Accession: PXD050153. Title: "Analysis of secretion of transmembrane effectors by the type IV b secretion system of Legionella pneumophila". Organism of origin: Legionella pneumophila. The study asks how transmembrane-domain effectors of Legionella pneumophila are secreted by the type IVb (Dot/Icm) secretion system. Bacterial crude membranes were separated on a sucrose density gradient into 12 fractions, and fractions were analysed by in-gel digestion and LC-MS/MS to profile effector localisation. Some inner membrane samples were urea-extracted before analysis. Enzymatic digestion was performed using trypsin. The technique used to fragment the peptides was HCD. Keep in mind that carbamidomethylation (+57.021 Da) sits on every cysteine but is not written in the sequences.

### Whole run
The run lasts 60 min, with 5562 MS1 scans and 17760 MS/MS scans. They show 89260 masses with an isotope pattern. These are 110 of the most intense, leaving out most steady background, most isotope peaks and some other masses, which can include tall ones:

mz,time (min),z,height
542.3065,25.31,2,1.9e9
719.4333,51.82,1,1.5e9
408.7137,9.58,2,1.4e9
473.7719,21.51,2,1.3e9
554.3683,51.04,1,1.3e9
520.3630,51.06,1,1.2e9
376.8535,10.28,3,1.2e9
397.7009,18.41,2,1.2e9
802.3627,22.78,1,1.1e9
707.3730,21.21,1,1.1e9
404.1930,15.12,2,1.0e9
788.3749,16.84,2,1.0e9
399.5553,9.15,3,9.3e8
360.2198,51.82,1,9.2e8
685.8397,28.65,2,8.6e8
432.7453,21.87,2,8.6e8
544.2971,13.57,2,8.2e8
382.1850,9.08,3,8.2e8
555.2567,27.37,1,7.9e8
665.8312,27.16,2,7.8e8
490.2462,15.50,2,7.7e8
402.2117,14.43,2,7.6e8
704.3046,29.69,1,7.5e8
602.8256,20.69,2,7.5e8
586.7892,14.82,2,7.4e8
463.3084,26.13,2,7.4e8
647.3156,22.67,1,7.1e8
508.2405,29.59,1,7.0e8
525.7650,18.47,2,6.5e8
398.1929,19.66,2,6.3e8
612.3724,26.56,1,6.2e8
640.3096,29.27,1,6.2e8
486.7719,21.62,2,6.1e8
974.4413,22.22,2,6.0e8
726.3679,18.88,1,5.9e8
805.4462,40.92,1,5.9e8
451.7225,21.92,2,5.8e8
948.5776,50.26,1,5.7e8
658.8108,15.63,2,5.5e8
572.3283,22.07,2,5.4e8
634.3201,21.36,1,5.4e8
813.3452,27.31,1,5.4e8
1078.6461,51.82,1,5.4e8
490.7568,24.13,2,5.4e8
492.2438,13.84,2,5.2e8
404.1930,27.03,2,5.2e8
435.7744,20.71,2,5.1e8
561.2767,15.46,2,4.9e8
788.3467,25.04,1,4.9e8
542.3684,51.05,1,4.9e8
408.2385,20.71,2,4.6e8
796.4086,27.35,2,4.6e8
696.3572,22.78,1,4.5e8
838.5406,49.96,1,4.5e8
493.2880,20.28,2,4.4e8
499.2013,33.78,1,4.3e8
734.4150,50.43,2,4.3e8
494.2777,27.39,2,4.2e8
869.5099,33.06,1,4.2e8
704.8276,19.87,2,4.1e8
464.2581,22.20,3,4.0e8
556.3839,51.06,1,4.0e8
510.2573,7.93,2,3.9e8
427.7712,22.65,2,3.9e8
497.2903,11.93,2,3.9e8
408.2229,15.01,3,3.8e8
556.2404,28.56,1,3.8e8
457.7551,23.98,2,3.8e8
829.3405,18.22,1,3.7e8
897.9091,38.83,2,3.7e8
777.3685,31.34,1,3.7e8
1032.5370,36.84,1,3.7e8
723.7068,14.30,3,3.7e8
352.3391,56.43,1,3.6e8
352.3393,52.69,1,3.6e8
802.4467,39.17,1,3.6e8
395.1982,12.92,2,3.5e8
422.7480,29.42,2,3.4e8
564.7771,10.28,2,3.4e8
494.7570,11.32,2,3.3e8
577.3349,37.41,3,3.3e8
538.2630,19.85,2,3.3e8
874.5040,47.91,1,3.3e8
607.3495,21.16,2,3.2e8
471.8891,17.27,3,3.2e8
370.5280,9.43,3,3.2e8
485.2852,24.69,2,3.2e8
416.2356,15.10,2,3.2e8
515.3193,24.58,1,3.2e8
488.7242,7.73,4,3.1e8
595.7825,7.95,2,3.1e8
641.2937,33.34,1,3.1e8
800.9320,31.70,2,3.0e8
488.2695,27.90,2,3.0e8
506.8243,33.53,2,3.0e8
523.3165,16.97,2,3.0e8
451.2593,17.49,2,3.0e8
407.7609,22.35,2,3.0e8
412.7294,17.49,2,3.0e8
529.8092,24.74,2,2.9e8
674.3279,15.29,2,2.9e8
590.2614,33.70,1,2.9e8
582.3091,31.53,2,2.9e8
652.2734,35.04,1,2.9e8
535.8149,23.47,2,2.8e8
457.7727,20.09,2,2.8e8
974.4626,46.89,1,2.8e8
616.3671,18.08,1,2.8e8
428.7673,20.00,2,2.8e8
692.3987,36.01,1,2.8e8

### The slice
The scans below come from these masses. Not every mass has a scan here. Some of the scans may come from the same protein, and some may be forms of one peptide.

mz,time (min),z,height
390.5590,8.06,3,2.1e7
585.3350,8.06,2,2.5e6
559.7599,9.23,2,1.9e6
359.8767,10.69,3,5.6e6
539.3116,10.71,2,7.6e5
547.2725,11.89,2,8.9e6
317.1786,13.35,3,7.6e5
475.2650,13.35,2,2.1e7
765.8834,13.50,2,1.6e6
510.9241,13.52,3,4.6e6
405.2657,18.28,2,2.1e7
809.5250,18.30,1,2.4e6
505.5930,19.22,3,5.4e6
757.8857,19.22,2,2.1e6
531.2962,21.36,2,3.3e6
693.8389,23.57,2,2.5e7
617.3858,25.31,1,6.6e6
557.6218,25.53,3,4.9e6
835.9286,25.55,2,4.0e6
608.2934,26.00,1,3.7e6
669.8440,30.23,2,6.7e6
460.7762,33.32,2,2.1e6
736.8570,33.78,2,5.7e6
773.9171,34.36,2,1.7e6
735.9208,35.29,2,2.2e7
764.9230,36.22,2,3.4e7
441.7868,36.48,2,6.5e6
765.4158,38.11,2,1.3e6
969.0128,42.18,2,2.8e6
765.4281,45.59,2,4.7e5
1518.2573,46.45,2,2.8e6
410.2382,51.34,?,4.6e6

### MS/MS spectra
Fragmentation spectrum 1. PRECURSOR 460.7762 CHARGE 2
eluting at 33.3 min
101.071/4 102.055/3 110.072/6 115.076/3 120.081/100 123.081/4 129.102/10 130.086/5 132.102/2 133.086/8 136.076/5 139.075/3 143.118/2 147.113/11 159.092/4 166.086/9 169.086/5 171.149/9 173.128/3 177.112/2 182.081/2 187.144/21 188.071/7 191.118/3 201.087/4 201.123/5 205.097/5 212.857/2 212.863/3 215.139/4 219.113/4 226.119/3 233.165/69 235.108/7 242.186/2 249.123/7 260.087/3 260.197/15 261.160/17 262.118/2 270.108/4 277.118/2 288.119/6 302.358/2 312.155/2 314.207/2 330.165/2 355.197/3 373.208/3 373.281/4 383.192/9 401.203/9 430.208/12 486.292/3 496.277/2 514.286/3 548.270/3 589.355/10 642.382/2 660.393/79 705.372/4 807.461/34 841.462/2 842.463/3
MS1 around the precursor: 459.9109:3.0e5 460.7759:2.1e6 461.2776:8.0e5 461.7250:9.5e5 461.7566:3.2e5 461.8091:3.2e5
Candidate peptides:
#1 LFAESLLK (prob. 99%)
From: Protoporphyrinogen oxidase (O6C86_00045, A0AAP3HAC0)
Interpreted peaks: y1 (147.113), y2 (260.197), y3 (373.281), y5 (589.355), y6 (660.393), y7 (807.461), b2 (261.160), b5 (548.270), y1-H2O (129.102), y1-NH3 (130.086), y2-H2O (242.186), y6-H2O (642.382), a2 (233.165), int(SL-CO) (173.128), int(FA-CO) (191.118), int(AE) (201.087), int(SL) (201.123), int(FA) (219.113), int(AES-H2O) (270.108), int(AES) (288.119), int(ESL-H2O) (312.155), int(SLL) (314.207), int(ESL) (330.165), int(AESL) (401.203), imm E (102.055), imm F (120.081)

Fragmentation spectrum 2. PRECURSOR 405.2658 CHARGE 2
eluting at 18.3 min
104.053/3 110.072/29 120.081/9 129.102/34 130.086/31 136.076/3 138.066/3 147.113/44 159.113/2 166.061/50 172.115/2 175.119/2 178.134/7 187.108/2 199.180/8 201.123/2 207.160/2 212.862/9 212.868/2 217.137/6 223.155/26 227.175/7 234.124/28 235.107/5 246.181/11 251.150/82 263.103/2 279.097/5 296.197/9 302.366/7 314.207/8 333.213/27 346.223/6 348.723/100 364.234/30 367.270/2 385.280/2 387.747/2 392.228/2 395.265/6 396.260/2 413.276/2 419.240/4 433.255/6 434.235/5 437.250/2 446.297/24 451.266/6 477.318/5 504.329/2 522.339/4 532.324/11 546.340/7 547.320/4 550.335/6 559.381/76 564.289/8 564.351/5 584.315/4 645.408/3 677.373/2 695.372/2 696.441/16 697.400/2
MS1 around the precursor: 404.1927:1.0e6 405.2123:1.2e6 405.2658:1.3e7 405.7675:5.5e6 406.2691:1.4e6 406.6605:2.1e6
Candidate peptides:
#1 IHLISVK (prob. 99%)
From: Outer membrane protein MIP (mip, Q5ZXE0)
Interpreted peaks: y1 (147.113), y2 (246.181), y3 (333.213), y4 (446.297), y5 (559.381), y6 (696.441), y6 2+ (348.723), b2 (251.150), b3 (364.234), b4 (477.318), b5 (564.351), y1-H2O (129.102), y1-NH3 (130.086), b3-H2O (346.223), b5-H2O (546.340), b6-H2O (645.408), a2 (223.155), precursor-H2O 2+ (396.260), int(SV-CO) (159.113), int(SV) (187.108), int(LI-CO) (199.180), int(IS) (201.123), int(LI) (227.175), int(LIS-H2O) (296.197), int(LIS) (314.207), int(LISV) (413.276), int(HLIS) (451.266), imm H (110.072)

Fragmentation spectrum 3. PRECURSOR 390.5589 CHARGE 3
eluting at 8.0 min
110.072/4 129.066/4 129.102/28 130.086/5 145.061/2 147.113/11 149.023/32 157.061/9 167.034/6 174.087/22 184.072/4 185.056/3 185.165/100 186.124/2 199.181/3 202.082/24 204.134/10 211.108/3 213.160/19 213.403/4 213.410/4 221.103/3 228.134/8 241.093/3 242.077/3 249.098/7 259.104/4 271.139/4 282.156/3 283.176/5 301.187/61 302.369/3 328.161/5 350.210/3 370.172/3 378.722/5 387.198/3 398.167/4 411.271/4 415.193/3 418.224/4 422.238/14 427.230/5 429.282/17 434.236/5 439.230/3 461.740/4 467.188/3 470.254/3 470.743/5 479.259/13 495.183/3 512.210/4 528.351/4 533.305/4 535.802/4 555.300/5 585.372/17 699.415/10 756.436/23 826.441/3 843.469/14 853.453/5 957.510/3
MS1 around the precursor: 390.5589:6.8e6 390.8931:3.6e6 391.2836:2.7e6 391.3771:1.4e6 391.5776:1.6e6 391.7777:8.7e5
Candidate peptides:
#1 VINSGNGVKPGK (prob. 99%)
From: Outer membrane protein MIP (mip, Q5ZXE0)
Interpreted peaks: y1 (147.113), y2 (204.134), y3 (301.187), y4 (429.282), y5 (528.351), y6 (585.372), y7 (699.415), y7 2+ (350.210), y8 (756.436), y8 2+ (378.722), y9 (843.469), y9 2+ (422.238), y10 (957.510), y10 2+ (479.259), y11 2+ (535.802), b2 (213.160), y1-H2O (129.102), y1-NH3 (130.086), y2-H2O (186.124), y3-H2O (283.176), y4-H2O (411.271), y9-NH3 (826.441), y10-H2O 2+ (470.254), y10-NH3 2+ (470.743), a2 (185.165), int(SG) (145.061), int(NS-CO) (174.087), int(NS-H2O) (184.072), int(NS) (202.082), int(IN) (228.134), int(NSG-H2O) (241.093), int(NSG) (259.104), int(NGV) (271.139), int(GNGV) (328.161)

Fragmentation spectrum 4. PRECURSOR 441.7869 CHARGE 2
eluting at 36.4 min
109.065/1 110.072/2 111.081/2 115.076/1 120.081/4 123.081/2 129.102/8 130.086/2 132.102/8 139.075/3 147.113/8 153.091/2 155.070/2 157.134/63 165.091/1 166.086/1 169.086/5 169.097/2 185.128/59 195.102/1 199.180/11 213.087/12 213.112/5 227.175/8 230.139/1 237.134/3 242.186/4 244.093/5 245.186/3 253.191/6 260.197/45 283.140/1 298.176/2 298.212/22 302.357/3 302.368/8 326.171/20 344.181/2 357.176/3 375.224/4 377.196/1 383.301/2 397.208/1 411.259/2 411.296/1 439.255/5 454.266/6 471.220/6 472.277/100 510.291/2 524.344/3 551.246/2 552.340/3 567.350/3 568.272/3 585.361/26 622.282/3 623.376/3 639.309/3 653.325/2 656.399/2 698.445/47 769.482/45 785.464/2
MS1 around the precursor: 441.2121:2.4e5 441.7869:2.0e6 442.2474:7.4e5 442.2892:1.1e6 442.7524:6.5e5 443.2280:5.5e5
Candidate peptides:
#1 IALLPDLK (prob. 99%)
From: Protoporphyrinogen oxidase (O6C86_00045, A0AAP3HAC0)
Interpreted peaks: y1 (147.113), y2 (260.197), y3 (375.224), y4 (472.277), y5 (585.361), y6 (698.445), y7 (769.482), b2 (185.128), b3 (298.212), b4 (411.296), b6 (623.376), y1-H2O (129.102), y1-NH3 (130.086), y2-H2O (242.186), y4-H2O (454.266), y5-H2O (567.350), a2 (157.134), a4 (383.301), int(LL-CO) (199.180), int(PD) (213.087), int(LL) (227.175), int(LPD) (326.171), int(LLPD) (439.255)

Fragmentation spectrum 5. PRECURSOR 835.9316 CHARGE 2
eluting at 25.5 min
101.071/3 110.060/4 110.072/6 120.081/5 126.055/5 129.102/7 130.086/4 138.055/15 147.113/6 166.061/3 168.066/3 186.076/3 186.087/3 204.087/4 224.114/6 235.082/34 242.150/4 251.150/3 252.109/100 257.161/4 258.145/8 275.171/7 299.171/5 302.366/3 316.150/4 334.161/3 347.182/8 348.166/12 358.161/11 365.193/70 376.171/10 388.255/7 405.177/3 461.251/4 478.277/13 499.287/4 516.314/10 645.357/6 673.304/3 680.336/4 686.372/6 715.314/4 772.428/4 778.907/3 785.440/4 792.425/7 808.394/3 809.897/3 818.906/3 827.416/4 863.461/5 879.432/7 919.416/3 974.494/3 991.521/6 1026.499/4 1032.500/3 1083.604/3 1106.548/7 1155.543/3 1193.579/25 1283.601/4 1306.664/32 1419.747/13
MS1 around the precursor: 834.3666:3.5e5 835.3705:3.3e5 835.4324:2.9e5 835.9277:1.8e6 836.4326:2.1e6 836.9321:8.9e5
Candidate peptides:
#1 NHIISDQAFEQLQK (prob. 99%)
From: Protoporphyrinogen oxidase (O6C86_00045, A0AAP3HAC0)
Interpreted peaks: y1 (147.113), y2 (275.171), y3 (388.255), y4 (516.314), y5 (645.357), y6 (792.425), y7 (863.461), y8 (991.521), y9 (1106.548), y10 (1193.579), y11 (1306.664), y12 (1419.747), y13 2+ (778.907), b2 (252.109), b3 (365.193), b4 (478.277), b6 (680.336), b7 (808.394), b8 (879.432), b9 (1026.499), b10 (1155.543), b11 (1283.601), y1-H2O (129.102), y1-NH3 (130.086), y2-H2O (257.161), y2-NH3 (258.145), y4-NH3 (499.287), y8-NH3 (974.494), b2-NH3 (235.082), b3-H2O (347.182), b3-NH3 (348.166), b4-NH3 (461.251), a2 (224.114), precursor-NH3 2+ (827.416), int(QL) (242.150), int(HI) (251.150), int(ISD) (316.150), int(FEQ) (405.177), imm Q (101.071), imm H (110.072), imm F (120.081)

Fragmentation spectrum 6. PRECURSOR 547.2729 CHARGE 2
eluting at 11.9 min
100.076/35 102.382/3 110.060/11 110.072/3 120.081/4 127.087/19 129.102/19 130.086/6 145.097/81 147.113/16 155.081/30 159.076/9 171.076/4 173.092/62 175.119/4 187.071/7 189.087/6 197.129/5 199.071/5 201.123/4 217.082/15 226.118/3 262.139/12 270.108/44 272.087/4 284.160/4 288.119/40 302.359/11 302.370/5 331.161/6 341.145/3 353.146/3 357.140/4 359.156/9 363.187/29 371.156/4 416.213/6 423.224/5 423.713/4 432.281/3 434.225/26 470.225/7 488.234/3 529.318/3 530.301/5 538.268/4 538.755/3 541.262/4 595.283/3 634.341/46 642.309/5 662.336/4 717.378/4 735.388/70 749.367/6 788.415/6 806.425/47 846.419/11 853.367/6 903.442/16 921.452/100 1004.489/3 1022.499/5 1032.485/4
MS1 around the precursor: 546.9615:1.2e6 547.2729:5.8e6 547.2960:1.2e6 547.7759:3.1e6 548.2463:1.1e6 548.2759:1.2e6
Candidate peptides:
#1 ATDATSLATDK (prob. 99%)
From: Outer membrane protein MIP (mip, Q5ZXE0)
Interpreted peaks: y1 (147.113), y2 (262.139), y3 (363.187), y4 (434.225), y6 (634.341), y7 (735.388), y8 (806.425), y9 (921.452), y10 (1022.499), b2 (173.092), b3 (288.119), b4 (359.156), y1-H2O (129.102), y1-NH3 (130.086), y4-H2O (416.213), y7-H2O (717.378), y8-H2O (788.415), y9-H2O (903.442), y10-H2O (1004.489), b2-H2O (155.081), b3-H2O (270.108), b4-H2O (341.145), b7-H2O (642.309), a2 (145.097), a4 (331.161), precursor-H2O 2+ (538.268), precursor-NH3 2+ (538.755), int(DA-CO) (159.076), int(TS-H2O) (171.076), int(DA) (187.071), int(TS) (189.087), int(TD-H2O) (199.071), int(SL) (201.123), int(TD) (217.082)

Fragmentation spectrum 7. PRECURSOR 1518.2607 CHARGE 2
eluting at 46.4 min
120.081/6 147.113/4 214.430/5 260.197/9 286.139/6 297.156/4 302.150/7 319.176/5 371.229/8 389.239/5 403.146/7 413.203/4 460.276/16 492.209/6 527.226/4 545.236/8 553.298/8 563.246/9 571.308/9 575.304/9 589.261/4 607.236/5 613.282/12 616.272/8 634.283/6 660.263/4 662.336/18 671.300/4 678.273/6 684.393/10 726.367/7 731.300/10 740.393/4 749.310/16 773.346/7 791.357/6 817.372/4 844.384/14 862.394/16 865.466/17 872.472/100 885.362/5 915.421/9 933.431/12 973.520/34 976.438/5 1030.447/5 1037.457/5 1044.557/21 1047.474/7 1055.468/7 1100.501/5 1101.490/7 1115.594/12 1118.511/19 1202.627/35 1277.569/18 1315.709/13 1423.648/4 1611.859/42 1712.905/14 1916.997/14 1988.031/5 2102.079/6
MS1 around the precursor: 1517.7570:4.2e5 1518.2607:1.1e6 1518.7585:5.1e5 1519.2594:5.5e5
Candidate peptides: unassigned

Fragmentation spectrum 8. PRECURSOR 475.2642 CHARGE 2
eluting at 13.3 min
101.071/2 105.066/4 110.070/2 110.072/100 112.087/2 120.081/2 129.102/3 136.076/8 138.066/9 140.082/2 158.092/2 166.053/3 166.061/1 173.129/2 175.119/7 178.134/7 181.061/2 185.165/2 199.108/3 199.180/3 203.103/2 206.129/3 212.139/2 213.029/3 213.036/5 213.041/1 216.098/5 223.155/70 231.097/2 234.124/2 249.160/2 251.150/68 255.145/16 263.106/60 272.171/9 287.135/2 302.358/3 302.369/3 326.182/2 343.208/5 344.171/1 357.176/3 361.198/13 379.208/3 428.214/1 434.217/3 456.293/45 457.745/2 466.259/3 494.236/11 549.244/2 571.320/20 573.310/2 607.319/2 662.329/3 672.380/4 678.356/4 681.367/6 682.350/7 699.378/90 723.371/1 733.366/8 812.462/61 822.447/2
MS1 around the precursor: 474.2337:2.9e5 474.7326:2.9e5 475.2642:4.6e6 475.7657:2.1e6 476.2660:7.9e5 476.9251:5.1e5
Candidate peptides:
#1 HLQDLAPR (prob. 99%)
From: Protoporphyrinogen oxidase (O6C86_00045, A0AAP3HAC0)
Interpreted peaks: y1 (175.119), y2 (272.171), y3 (343.208), y4 (456.293), y5 (571.320), y6 (699.378), y7 (812.462), b2 (251.150), b3 (379.208), b4 (494.236), b5 (607.319), b6 (678.356), y1-NH3 (158.092), y2-NH3 (255.145), y3-NH3 (326.182), y6-H2O (681.367), y6-NH3 (682.350), b3-H2O (361.198), a2 (223.155), precursor-H2O 2+ (466.259), int(LQD) (357.176), int(QDLA) (428.214), imm Q (101.071), imm H (110.072), imm R-NH3 (112.087)

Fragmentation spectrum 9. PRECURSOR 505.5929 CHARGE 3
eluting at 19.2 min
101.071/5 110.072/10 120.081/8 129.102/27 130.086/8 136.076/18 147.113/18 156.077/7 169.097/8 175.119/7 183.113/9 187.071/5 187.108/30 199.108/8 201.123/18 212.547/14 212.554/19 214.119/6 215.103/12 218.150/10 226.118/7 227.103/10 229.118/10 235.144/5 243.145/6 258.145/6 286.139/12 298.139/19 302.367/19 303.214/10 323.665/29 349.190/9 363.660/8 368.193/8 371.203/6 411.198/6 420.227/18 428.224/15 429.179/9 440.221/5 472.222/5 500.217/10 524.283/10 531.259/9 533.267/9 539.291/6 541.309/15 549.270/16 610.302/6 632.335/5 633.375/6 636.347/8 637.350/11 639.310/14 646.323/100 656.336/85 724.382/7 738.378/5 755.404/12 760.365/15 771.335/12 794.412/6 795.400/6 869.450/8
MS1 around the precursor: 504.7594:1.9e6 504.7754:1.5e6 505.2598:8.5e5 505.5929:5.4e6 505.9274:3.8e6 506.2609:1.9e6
Candidate peptides:
#1 KNQGIDVNPEAMAK (prob. 99%)
From: Outer membrane protein MIP (mip, Q5ZXE0)
Interpreted peaks: y1 (147.113), y2 (218.150), y3 (349.190), y4 (420.227), y5 (549.270), y6 (646.323), y6 2+ (323.665), y7 (760.365), b2 (243.145), b3 (371.203), b4 (428.224), b5 (541.309), b6 (656.336), b7 (755.404), b8 (869.450), y1-H2O (129.102), y1-NH3 (130.086), y2-NH3 (201.123), y5-H2O (531.259), b2-NH3 (226.118), b4-NH3 (411.198), b5-NH3 (524.283), b6-NH3 (639.310), b7-NH3 (738.378), int(DV-CO) (187.108), int(PE-CO) (199.108), int(VN) (214.119), int(DV) (215.103), int(PE) (227.103), int(ID) (229.118), int(GID) (286.139), int(PEA) (298.139), int(PEAM) (429.179), int(PEAMA) (500.217), imm Q (101.071)

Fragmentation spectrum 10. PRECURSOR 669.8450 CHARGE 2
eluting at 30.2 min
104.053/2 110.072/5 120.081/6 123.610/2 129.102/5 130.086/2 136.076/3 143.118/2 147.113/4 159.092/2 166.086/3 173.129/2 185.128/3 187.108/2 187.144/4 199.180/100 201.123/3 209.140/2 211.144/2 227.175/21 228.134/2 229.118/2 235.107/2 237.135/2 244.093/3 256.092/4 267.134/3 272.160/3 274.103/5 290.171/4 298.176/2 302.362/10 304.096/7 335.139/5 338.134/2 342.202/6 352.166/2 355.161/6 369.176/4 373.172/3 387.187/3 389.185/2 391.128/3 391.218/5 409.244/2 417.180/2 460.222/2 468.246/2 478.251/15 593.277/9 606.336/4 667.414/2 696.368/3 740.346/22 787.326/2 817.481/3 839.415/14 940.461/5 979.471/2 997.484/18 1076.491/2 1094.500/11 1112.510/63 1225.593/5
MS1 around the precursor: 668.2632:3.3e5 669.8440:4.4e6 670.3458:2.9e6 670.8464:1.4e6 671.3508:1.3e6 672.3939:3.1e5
Candidate peptides:
#1 LIDGTVFDSTE(+14.02)K (prob. 90%)
From: Outer membrane protein MIP (mip, Q5ZXE0)
Interpreted peaks: y1 (147.113), y2 (290.171), y3 (391.218), y4 (478.251), y5 (593.277), y6 (740.346), y7 (839.415), y8 (940.461), y9 (997.484), y10 (1112.510), y11 (1225.593), b2 (227.175), b3 (342.202), y1-H2O (129.102), y1-NH3 (130.086), y2-H2O (272.160), y9-H2O (979.471), y10-H2O (1094.500), a2 (199.180), int(TV-CO) (173.129), int(TV) (201.123), int(ID) (229.118), int(DGT-H2O) (256.092), int(DGT) (274.103), int(DGTV) (373.172), int(IDGT) (387.187), imm F (120.081)

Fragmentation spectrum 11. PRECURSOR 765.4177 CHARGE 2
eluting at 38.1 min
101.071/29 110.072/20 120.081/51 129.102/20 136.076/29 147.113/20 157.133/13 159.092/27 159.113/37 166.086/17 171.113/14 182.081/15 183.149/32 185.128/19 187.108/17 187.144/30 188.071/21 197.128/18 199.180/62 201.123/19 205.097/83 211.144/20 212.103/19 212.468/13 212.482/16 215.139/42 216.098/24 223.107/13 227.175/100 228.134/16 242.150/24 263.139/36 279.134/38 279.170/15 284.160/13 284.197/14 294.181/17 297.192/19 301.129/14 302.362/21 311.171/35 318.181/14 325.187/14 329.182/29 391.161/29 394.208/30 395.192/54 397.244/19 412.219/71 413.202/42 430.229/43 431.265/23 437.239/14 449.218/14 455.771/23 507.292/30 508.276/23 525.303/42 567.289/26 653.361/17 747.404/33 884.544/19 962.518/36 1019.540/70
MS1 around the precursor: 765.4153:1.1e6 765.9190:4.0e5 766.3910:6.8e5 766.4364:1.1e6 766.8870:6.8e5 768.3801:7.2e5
Candidate peptides:
#1 SVGGPIGPN(+0.98)ETLIFK (prob. 60%)
From: Outer membrane protein MIP (mip, Q5ZXE0), if the peptide is right
Interpreted peaks: y1 (147.113), y2 (294.181), y8 (962.518), y9 (1019.540), b2 (187.108), y1-H2O (129.102), a2 (159.113), imm F (120.081)

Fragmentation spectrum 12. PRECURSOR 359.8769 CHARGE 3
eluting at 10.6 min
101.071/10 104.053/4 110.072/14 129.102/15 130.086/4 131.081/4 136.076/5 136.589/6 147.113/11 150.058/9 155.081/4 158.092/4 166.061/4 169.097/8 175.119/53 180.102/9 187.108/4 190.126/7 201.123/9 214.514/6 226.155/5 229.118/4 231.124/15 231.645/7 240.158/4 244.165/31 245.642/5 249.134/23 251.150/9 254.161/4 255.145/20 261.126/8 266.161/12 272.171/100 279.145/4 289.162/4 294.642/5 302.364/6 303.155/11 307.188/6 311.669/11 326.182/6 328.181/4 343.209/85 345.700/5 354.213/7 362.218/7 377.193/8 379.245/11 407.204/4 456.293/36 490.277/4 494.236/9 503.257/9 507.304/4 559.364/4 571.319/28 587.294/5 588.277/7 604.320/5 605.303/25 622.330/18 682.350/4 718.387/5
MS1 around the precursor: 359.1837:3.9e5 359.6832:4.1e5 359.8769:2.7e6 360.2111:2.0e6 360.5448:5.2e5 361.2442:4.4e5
Relative to scan 8, this peptide measures about 128.10 Da heavier. Shared peaks include scan 8's y1, y2, y3, y4 and y5. Moved by the same mass: that scan's b2 to 379.245 (b3 here), b3 to 507.304 (b4 here), b4 to 622.330 (b5 here).
Candidate peptides:
#1 KHLQDLAPR (prob. 99%)
From: Protoporphyrinogen oxidase (O6C86_00045, A0AAP3HAC0)
Interpreted peaks: y1 (175.119), y2 (272.171), y2 2+ (136.589), y3 (343.209), y4 (456.293), y5 (571.319), b2 (266.161), b3 (379.245), b3 2+ (190.126), b4 (507.304), b5 (622.330), b5 2+ (311.669), y1-NH3 (158.092), y2-H2O (254.161), y2-NH3 (255.145), y3-NH3 (326.182), y6-NH3 (682.350), b2-NH3 (249.134), b3-NH3 (362.218), b4-NH3 (490.277), b4-NH3 2+ (245.642), b5-H2O (604.320), b5-NH3 (605.303), b5-NH3 2+ (303.155), b6-NH3 (718.387), int(AP) (169.097), int(DL-CO) (201.123), int(DL) (229.118), int(HL) (251.150), int(HLQD) (494.236), imm Q (101.071), imm H (110.072)

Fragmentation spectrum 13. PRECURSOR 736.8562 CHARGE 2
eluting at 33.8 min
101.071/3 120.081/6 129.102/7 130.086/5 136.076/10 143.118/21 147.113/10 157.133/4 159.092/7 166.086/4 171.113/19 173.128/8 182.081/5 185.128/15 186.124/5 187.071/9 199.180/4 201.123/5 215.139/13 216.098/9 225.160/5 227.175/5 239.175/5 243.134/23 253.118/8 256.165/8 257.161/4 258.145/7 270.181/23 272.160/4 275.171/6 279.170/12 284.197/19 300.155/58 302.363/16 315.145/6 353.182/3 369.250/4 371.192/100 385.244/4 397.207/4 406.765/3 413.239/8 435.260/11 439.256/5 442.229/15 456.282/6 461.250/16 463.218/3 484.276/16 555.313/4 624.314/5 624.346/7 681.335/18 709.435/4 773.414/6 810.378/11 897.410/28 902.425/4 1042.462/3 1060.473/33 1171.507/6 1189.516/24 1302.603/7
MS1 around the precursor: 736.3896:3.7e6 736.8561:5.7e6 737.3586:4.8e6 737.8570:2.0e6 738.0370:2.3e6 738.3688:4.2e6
Candidate peptides:
#1 GLIEYSEGYWQK (prob. 99%)
From: Protoporphyrinogen oxidase (O6C86_00045, A0AAP3HAC0)
Interpreted peaks: y1 (147.113), y2 (275.171), y3 (461.250), y4 (624.314), y5 (681.335), y6 (810.378), y7 (897.410), y8 (1060.473), y9 (1189.516), y10 (1302.603), b2 (171.113), b3 (284.197), b4 (413.239), y1-H2O (129.102), y1-NH3 (130.086), y2-H2O (257.161), y2-NH3 (258.145), y8-H2O (1042.462), y9-H2O (1171.507), a2 (143.118), a4 (385.244), imm Q (101.071), imm Y (136.076), imm W (159.092)

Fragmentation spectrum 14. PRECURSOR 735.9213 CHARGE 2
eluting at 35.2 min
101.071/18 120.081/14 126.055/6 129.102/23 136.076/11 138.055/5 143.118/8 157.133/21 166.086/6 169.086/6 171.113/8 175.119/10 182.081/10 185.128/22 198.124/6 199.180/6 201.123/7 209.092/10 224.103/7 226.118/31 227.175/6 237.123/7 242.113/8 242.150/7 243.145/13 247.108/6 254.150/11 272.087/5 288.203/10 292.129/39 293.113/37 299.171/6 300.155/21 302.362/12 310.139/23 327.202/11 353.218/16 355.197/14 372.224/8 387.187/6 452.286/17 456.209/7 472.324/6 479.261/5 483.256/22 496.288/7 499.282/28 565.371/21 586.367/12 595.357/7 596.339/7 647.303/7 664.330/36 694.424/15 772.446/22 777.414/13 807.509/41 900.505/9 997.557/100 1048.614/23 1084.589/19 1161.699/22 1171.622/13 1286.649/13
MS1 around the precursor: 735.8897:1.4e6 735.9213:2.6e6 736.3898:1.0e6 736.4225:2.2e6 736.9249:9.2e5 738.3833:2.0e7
Candidate peptides:
#1 NKPGVVVLPSGLQY (prob. 99%)
From: Outer membrane protein MIP (mip, Q5ZXE0)
Interpreted peaks: y1 (182.081), y2 (310.139), y6 (664.330), y7 (777.414), b2 (243.145), b5 (496.288), b6 (595.357), b7 (694.424), b8 (807.509), b11 (1048.614), b12 (1161.699), y2-H2O (292.129), y2-NH3 (293.113), y6-NH3 (647.303), b2-NH3 (226.118), b5-NH3 (479.261), int(PSG-H2O) (224.103), int(PSG) (242.113), int(PGV) (254.150), int(GLQ) (299.171), int(PGVV) (353.218), int(LPSG) (355.197), int(PGVVV) (452.286), int(PSGLQ) (483.256), int(PGVVVL) (565.371), imm Q (101.071), imm Y (136.076)

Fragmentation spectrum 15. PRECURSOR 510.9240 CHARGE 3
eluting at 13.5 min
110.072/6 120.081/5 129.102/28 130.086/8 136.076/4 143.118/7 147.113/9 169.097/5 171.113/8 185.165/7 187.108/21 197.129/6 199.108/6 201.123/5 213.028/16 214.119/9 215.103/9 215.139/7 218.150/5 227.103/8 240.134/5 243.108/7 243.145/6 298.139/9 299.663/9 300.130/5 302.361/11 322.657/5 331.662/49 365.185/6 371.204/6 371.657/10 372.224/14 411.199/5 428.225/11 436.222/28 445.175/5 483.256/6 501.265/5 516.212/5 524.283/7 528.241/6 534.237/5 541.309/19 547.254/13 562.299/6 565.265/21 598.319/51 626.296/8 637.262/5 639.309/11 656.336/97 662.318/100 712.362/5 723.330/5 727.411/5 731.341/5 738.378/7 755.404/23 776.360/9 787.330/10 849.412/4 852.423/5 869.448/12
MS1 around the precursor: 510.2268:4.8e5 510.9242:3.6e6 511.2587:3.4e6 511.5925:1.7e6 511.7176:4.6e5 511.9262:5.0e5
Compared with scan 9, the neutral mass is about 15.99 Da heavier. Recurring here: that scan's b3, b4, b5, b6, b7, b8, y1 and y2. Shifted by that mass, divided by the ion's charge: that scan's y3 to 365.185, y4 to 436.222, y5 to 565.265, y6 to 662.318, y6 2+ to 331.662.
Candidate peptides:
#1 KNQGIDVNPEAM(+15.99)AK (prob. 99%)
From: Outer membrane protein MIP (mip, Q5ZXE0)
Interpreted peaks: y1 (147.113), y2 (218.150), y3 (365.185), y4 (436.222), y5 (565.265), y6 (662.318), y6 2+ (331.662), y7 (776.360), b2 (243.145), b3 (371.204), b4 (428.225), b5 (541.309), b6 (656.336), b7 (755.404), b8 (869.448), y1-H2O (129.102), y1-NH3 (130.086), y2-NH3 (201.123), y4-CH4SO (372.224), y5-CH4SO (501.265), y5-H2O (547.254), y6-CH4SO (598.319), y6-CH4SO 2+ (299.663), y6-H2O 2+ (322.657), y7-CH4SO (712.362), b4-NH3 (411.199), b5-NH3 (524.283), b6-NH3 (639.309), b7-NH3 (738.378), b8-NH3 (852.423), a7 (727.411), int(GI-CO) (143.118), int(GI) (171.113), int(DV-CO) (187.108), int(PE-CO) (199.108), int(VN) (214.119), int(DV) (215.103), int(PE) (227.103), int(NQ) (243.108), int(PEA) (298.139), int(NQG) (300.130), int(PEAM(+15.99)) (445.175), int(PEAM(+15.99)A) (516.212)

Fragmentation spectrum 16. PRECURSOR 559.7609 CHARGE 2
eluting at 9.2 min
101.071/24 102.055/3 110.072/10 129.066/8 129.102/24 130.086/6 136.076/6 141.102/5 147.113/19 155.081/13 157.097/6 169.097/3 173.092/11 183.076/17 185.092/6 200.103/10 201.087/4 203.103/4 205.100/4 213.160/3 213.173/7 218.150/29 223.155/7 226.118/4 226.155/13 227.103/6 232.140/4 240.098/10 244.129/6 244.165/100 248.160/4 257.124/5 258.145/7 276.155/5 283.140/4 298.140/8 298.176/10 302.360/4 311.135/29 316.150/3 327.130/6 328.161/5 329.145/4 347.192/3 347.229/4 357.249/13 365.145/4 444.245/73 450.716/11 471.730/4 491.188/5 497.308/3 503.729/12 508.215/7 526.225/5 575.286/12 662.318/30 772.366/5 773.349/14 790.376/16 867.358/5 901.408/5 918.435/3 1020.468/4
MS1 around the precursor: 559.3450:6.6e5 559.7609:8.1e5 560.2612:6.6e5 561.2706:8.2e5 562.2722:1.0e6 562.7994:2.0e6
Candidate peptides:
#1 EAQQSMPEAK (prob. 99%)
From: Protoporphyrinogen oxidase (O6C86_00045, A0AAP3HAC0)
Interpreted peaks: y1 (147.113), y2 (218.150), y3 (347.192), y4 (444.245), y5 (575.286), y6 (662.318), y7 (790.376), y8 (918.435), b2 (201.087), b3 (329.145), y1-H2O (129.102), y1-NH3 (130.086), y7-H2O (772.366), y7-NH3 (773.349), y8-NH3 (901.408), y8-H2O 2+ (450.716), b2-H2O (183.076), b3-H2O (311.135), b5-H2O (526.225), a1 (102.055), a2 (173.092), int(AQ) (200.103), int(PE) (227.103), int(QQ) (257.124), int(PEA) (298.140), int(AQQ) (328.161), imm Q (101.071)

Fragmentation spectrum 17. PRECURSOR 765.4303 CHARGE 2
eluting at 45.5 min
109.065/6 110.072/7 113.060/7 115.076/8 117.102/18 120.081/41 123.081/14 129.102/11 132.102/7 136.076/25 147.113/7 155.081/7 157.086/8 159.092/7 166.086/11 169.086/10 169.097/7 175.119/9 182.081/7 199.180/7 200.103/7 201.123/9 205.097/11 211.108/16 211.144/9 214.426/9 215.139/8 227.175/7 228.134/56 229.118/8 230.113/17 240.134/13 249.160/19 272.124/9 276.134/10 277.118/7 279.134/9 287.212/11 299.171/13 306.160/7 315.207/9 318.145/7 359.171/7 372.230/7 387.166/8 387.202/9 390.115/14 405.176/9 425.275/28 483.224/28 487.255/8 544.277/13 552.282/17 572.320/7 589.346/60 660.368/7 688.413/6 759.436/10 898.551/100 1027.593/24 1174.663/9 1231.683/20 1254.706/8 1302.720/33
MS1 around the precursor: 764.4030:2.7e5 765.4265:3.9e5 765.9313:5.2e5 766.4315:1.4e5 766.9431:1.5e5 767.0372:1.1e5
Candidate peptides:
#1 VQAGFEPLVPGFIR (prob. 99%)
From: Acetylornithine aminotransferase (argD, A0A128W6D8)
Interpreted peaks: y1 (175.119), y5 (589.346), y6 (688.413), y8 (898.551), y9 (1027.593), y10 (1174.663), y11 (1231.683), y12 (1302.720), b2 (228.134), b3 (299.171), y5-NH3 (572.320), b2-NH3 (211.108), int(PG) (155.081), int(QA) (200.103), int(GF) (205.097), int(PL) (211.144), int(AGF) (276.134), int(FE) (277.118), int(AGFE) (405.176), int(FEPL) (487.255), imm F (120.081)

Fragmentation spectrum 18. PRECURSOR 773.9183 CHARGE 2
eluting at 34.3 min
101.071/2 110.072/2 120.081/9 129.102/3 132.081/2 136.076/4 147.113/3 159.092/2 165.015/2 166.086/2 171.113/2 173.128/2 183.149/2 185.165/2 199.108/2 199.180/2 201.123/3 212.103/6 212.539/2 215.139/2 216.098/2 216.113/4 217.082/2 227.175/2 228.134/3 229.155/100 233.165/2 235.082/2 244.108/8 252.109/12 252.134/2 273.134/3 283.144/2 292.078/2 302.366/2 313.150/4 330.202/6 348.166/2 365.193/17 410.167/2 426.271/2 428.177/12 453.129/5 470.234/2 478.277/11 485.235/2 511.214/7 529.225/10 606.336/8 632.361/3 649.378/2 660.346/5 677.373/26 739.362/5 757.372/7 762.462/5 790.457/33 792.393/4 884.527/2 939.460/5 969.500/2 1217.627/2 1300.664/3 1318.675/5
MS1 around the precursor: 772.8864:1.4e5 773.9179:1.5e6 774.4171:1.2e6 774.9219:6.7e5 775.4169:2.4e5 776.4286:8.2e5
Candidate peptides:
#1 NHLIQALPNTDTPL (prob. 99%)
From: Protoporphyrinogen oxidase (O6C86_00045, A0AAP3HAC0)
Interpreted peaks: y2 (229.155), y3 (330.202), y7 (757.372), b2 (252.109), b3 (365.193), b4 (478.277), b5 (606.336), b6 (677.373), b7 (790.457), b11 (1217.627), b12 (1318.675), y7-H2O (739.362), b2-NH3 (235.082), b3-NH3 (348.166), b6-NH3 (660.346), b12-H2O (1300.664), a6 (649.378), a7 (762.462), int(TP-CO) (171.113), int(TP) (199.108), int(LI-CO) (199.180), int(PN) (212.103), int(NT) (216.098), int(TD) (217.082), int(LI) (227.175), int(PNT) (313.150), int(LIQA) (426.271), int(PNTD) (428.177), int(PNTDT) (529.225), imm Q (101.071), imm H (110.072)

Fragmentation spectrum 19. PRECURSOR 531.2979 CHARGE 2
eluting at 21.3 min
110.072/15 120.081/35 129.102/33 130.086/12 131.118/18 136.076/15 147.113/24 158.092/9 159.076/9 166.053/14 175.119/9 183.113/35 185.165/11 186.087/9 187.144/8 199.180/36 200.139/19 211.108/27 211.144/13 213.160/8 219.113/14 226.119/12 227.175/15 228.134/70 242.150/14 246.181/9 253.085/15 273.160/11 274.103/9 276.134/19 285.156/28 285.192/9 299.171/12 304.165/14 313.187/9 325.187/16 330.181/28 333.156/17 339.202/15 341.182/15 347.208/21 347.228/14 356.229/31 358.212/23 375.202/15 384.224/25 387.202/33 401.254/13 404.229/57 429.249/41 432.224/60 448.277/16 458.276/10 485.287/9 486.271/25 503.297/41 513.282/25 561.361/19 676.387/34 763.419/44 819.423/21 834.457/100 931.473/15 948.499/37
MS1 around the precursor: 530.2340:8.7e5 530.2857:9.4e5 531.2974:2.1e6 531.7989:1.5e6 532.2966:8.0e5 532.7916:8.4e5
Candidate peptides:
#1 LNASDLTTVK (prob. 99%)
From: DUF421 domain-containing protein (NCTC12000_00054, A0A128JUN8)
Interpreted peaks: y1 (147.113), y2 (246.181), y3 (347.228), y4 (448.277), y5 (561.361), y6 (676.387), y7 (763.419), y8 (834.457), y9 (948.499), b2 (228.134), b3 (299.171), y1-H2O (129.102), y1-NH3 (130.086), y6-NH3 2+ (330.181), y9-NH3 (931.473), b2-NH3 (211.108), a2 (200.139), int(ASD) (274.103)

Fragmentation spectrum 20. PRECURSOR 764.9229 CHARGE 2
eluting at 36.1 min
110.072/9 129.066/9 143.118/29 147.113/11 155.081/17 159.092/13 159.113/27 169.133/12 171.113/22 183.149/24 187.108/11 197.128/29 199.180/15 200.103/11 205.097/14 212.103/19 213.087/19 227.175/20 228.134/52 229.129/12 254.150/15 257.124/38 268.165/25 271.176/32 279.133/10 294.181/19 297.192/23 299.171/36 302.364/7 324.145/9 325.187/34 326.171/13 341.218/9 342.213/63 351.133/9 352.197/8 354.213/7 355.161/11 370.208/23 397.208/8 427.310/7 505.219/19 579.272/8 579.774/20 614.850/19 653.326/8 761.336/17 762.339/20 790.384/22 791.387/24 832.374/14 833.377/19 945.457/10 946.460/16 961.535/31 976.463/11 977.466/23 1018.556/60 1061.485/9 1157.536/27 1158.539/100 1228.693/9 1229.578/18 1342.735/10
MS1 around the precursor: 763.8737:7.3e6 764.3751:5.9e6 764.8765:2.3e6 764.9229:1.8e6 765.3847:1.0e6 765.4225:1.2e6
Candidate peptides:
#1 SVGGPIGPNETLIFK (prob. 90%)
From: Outer membrane protein MIP (mip, Q5ZXE0)
Interpreted peaks: y1 (147.113), y2 (294.181), y8 (961.535), y9 (1018.556), y11 (1228.693), y11 2+ (614.850), y13 (1342.735), b2 (187.108), a2 (159.113)

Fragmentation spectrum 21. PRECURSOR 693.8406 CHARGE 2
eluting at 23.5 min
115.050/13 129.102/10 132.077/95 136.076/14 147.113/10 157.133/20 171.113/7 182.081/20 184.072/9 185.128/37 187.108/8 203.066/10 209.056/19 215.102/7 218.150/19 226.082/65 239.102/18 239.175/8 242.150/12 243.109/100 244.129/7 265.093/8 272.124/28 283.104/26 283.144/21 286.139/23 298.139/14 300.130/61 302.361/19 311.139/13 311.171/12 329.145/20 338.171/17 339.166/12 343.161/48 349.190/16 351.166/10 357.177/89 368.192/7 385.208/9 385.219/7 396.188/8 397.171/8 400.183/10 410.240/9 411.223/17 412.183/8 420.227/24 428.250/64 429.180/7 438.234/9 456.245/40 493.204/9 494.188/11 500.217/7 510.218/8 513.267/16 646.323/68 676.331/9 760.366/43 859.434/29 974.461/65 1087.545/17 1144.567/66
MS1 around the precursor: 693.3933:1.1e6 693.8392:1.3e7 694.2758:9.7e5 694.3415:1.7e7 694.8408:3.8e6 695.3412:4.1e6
Against scan 9, the neutral mass is about 128.09 Da lighter. The peaks in common include that scan's y1, y2, y3, y4, y6 and y7. Moved by the same mass: scan 9's b3 to 243.109 (b2 here), b4 to 300.130 (b3 here).
Candidate peptides:
#1 NQGIDVNPEAMAK (prob. 99%)
From: Outer membrane protein MIP (mip, Q5ZXE0)
Interpreted peaks: y1 (147.113), y2 (218.150), y3 (349.190), y4 (420.227), y6 (646.323), y7 (760.366), y8 (859.434), y9 (974.461), y10 (1087.545), y11 (1144.567), b2 (243.109), b3 (300.130), y1-H2O (129.102), b2-NH3 (226.082), b3-NH3 (283.104), b4-NH3 (396.188), int(GI) (171.113), int(DV-CO) (187.108), int(DV) (215.102), int(GID) (286.139), int(PEA) (298.139), int(VNP) (311.171), int(DVN) (329.145), int(GIDV) (385.208), int(NPEA) (412.183), int(PEAM) (429.180), int(PEAMA) (500.217)

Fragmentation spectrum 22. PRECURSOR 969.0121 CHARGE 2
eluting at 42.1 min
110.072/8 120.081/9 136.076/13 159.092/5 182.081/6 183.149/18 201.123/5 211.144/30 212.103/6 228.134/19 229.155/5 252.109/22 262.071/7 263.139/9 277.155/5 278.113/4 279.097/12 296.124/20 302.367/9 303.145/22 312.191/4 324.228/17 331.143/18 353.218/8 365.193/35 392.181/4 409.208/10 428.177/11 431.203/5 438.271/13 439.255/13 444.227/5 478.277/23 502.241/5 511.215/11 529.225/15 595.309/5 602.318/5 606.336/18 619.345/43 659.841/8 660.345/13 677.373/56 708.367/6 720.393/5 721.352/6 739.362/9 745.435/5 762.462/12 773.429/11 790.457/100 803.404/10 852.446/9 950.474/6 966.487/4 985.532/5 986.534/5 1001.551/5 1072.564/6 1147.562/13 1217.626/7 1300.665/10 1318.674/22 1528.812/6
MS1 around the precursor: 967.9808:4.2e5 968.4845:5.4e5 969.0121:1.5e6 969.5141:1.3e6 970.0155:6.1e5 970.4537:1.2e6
Relative to scan 18, this peptide measures about 390.19 Da heavier. The peaks in common include that scan's b2, b3, b4, b5, b6, b7, b11 and b12. Shifted by that mass: that scan's y2 to 619.345 (y5 here), y3 to 720.393 (y6 here), y7 to 1147.562 (y10 here).
Candidate peptides:
#1 NHLIQALPNTDTPLLNY (prob. 99%)
From: Protoporphyrinogen oxidase (O6C86_00045, A0AAP3HAC0)
Interpreted peaks: y1 (182.081), y2 (296.124), y3 (409.208), y5 (619.345), y6 (720.393), y10 (1147.562), b2 (252.109), b3 (365.193), b4 (478.277), b5 (606.336), b6 (677.373), b7 (790.457), b9 (1001.551), b11 (1217.626), b12 (1318.674), b12 2+ (659.841), b13 2+ (708.367), b14 (1528.812), y2-H2O (278.113), y2-NH3 (279.097), y3-NH3 (392.181), y5-NH3 (602.318), b6-NH3 (660.345), b7-NH3 (773.429), b12-H2O (1300.665), a7 (762.462), int(LP-CO) (183.149), int(LP) (211.144), int(PN) (212.103), int(LN) (228.134), int(TPL) (312.191), int(PLL) (324.228), int(PNTD) (428.177), int(PLLN) (438.271), int(PNTDT) (529.225), imm H (110.072), imm Y (136.076)

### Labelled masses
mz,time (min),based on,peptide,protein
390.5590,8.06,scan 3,VINSGNGVKPGK,mip
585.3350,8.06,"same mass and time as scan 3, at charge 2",VINSGNGVKPGK,mip
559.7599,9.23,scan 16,EAQQSMPEAK,Protoporphyrinogen oxidase (A0AAP3HAC0)
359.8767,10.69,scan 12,KHLQDLAPR,Protoporphyrinogen oxidase (A0AAP3HAC0)
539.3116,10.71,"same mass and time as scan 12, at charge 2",KHLQDLAPR,Protoporphyrinogen oxidase (A0AAP3HAC0)
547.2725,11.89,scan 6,ATDATSLATDK,mip
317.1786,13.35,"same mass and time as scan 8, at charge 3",HLQDLAPR,Protoporphyrinogen oxidase (A0AAP3HAC0)
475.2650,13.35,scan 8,HLQDLAPR,Protoporphyrinogen oxidase (A0AAP3HAC0)
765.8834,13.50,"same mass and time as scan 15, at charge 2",KNQGIDVNPEAM(+15.99)AK,mip
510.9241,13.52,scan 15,KNQGIDVNPEAM(+15.99)AK,mip
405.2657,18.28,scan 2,IHLISVK,mip
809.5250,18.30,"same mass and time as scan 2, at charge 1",IHLISVK,mip
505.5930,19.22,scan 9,KNQGIDVNPEAMAK,mip
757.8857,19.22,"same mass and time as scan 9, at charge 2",KNQGIDVNPEAMAK,mip
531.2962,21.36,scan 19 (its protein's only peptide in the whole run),LNASDLTTVK,DUF421 domain-containing protein (A0A128JUN8) (rests on one peptide)
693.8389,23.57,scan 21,NQGIDVNPEAMAK,mip
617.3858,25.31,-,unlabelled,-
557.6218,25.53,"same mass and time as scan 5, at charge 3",NHIISDQAFEQLQK,Protoporphyrinogen oxidase (A0AAP3HAC0)
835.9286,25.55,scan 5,NHIISDQAFEQLQK,Protoporphyrinogen oxidase (A0AAP3HAC0)
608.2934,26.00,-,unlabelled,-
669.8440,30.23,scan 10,LIDGTVFDSTE(+14.02)K,mip
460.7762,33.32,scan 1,LFAESLLK,Protoporphyrinogen oxidase (A0AAP3HAC0)
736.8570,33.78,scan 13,GLIEYSEGYWQK,Protoporphyrinogen oxidase (A0AAP3HAC0)
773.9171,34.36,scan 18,NHLIQALPNTDTPL,Protoporphyrinogen oxidase (A0AAP3HAC0)
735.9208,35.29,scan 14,NKPGVVVLPSGLQY,mip
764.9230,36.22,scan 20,SVGGPIGPNETLIFK,mip
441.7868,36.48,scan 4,IALLPDLK,Protoporphyrinogen oxidase (A0AAP3HAC0)
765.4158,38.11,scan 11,SVGGPIGPN(+0.98)ETLIFK (uncertain),"mip, if the peptide is right"
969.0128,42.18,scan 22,NHLIQALPNTDTPLLNY,Protoporphyrinogen oxidase (A0AAP3HAC0)
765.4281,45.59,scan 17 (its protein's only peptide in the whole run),VQAGFEPLVPGFIR,argD (rests on one peptide)
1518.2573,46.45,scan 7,unlabelled,-
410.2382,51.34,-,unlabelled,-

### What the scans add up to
- Scans 1, 4, 5, 8, 12, 13, 16, 18 and 22: 9 peptides of Protoporphyrinogen oxidase (O6C86_00045, A0AAP3HAC0). These scans cover residues 91-102, 105-121, 143-152, 177-185, 207-214, 216-229 and 313-320 of its 395 residues.
- Scans 2, 3, 6, 9, 10, 14, 15, 20 and 21: 8 peptides of Outer membrane protein MIP (mip, Q5ZXE0). These scans cover residues 21-31, 47-60, 117-130, 132-143, 155-166 and 209-230 of its 233 residues. Scan 11 may belong here too.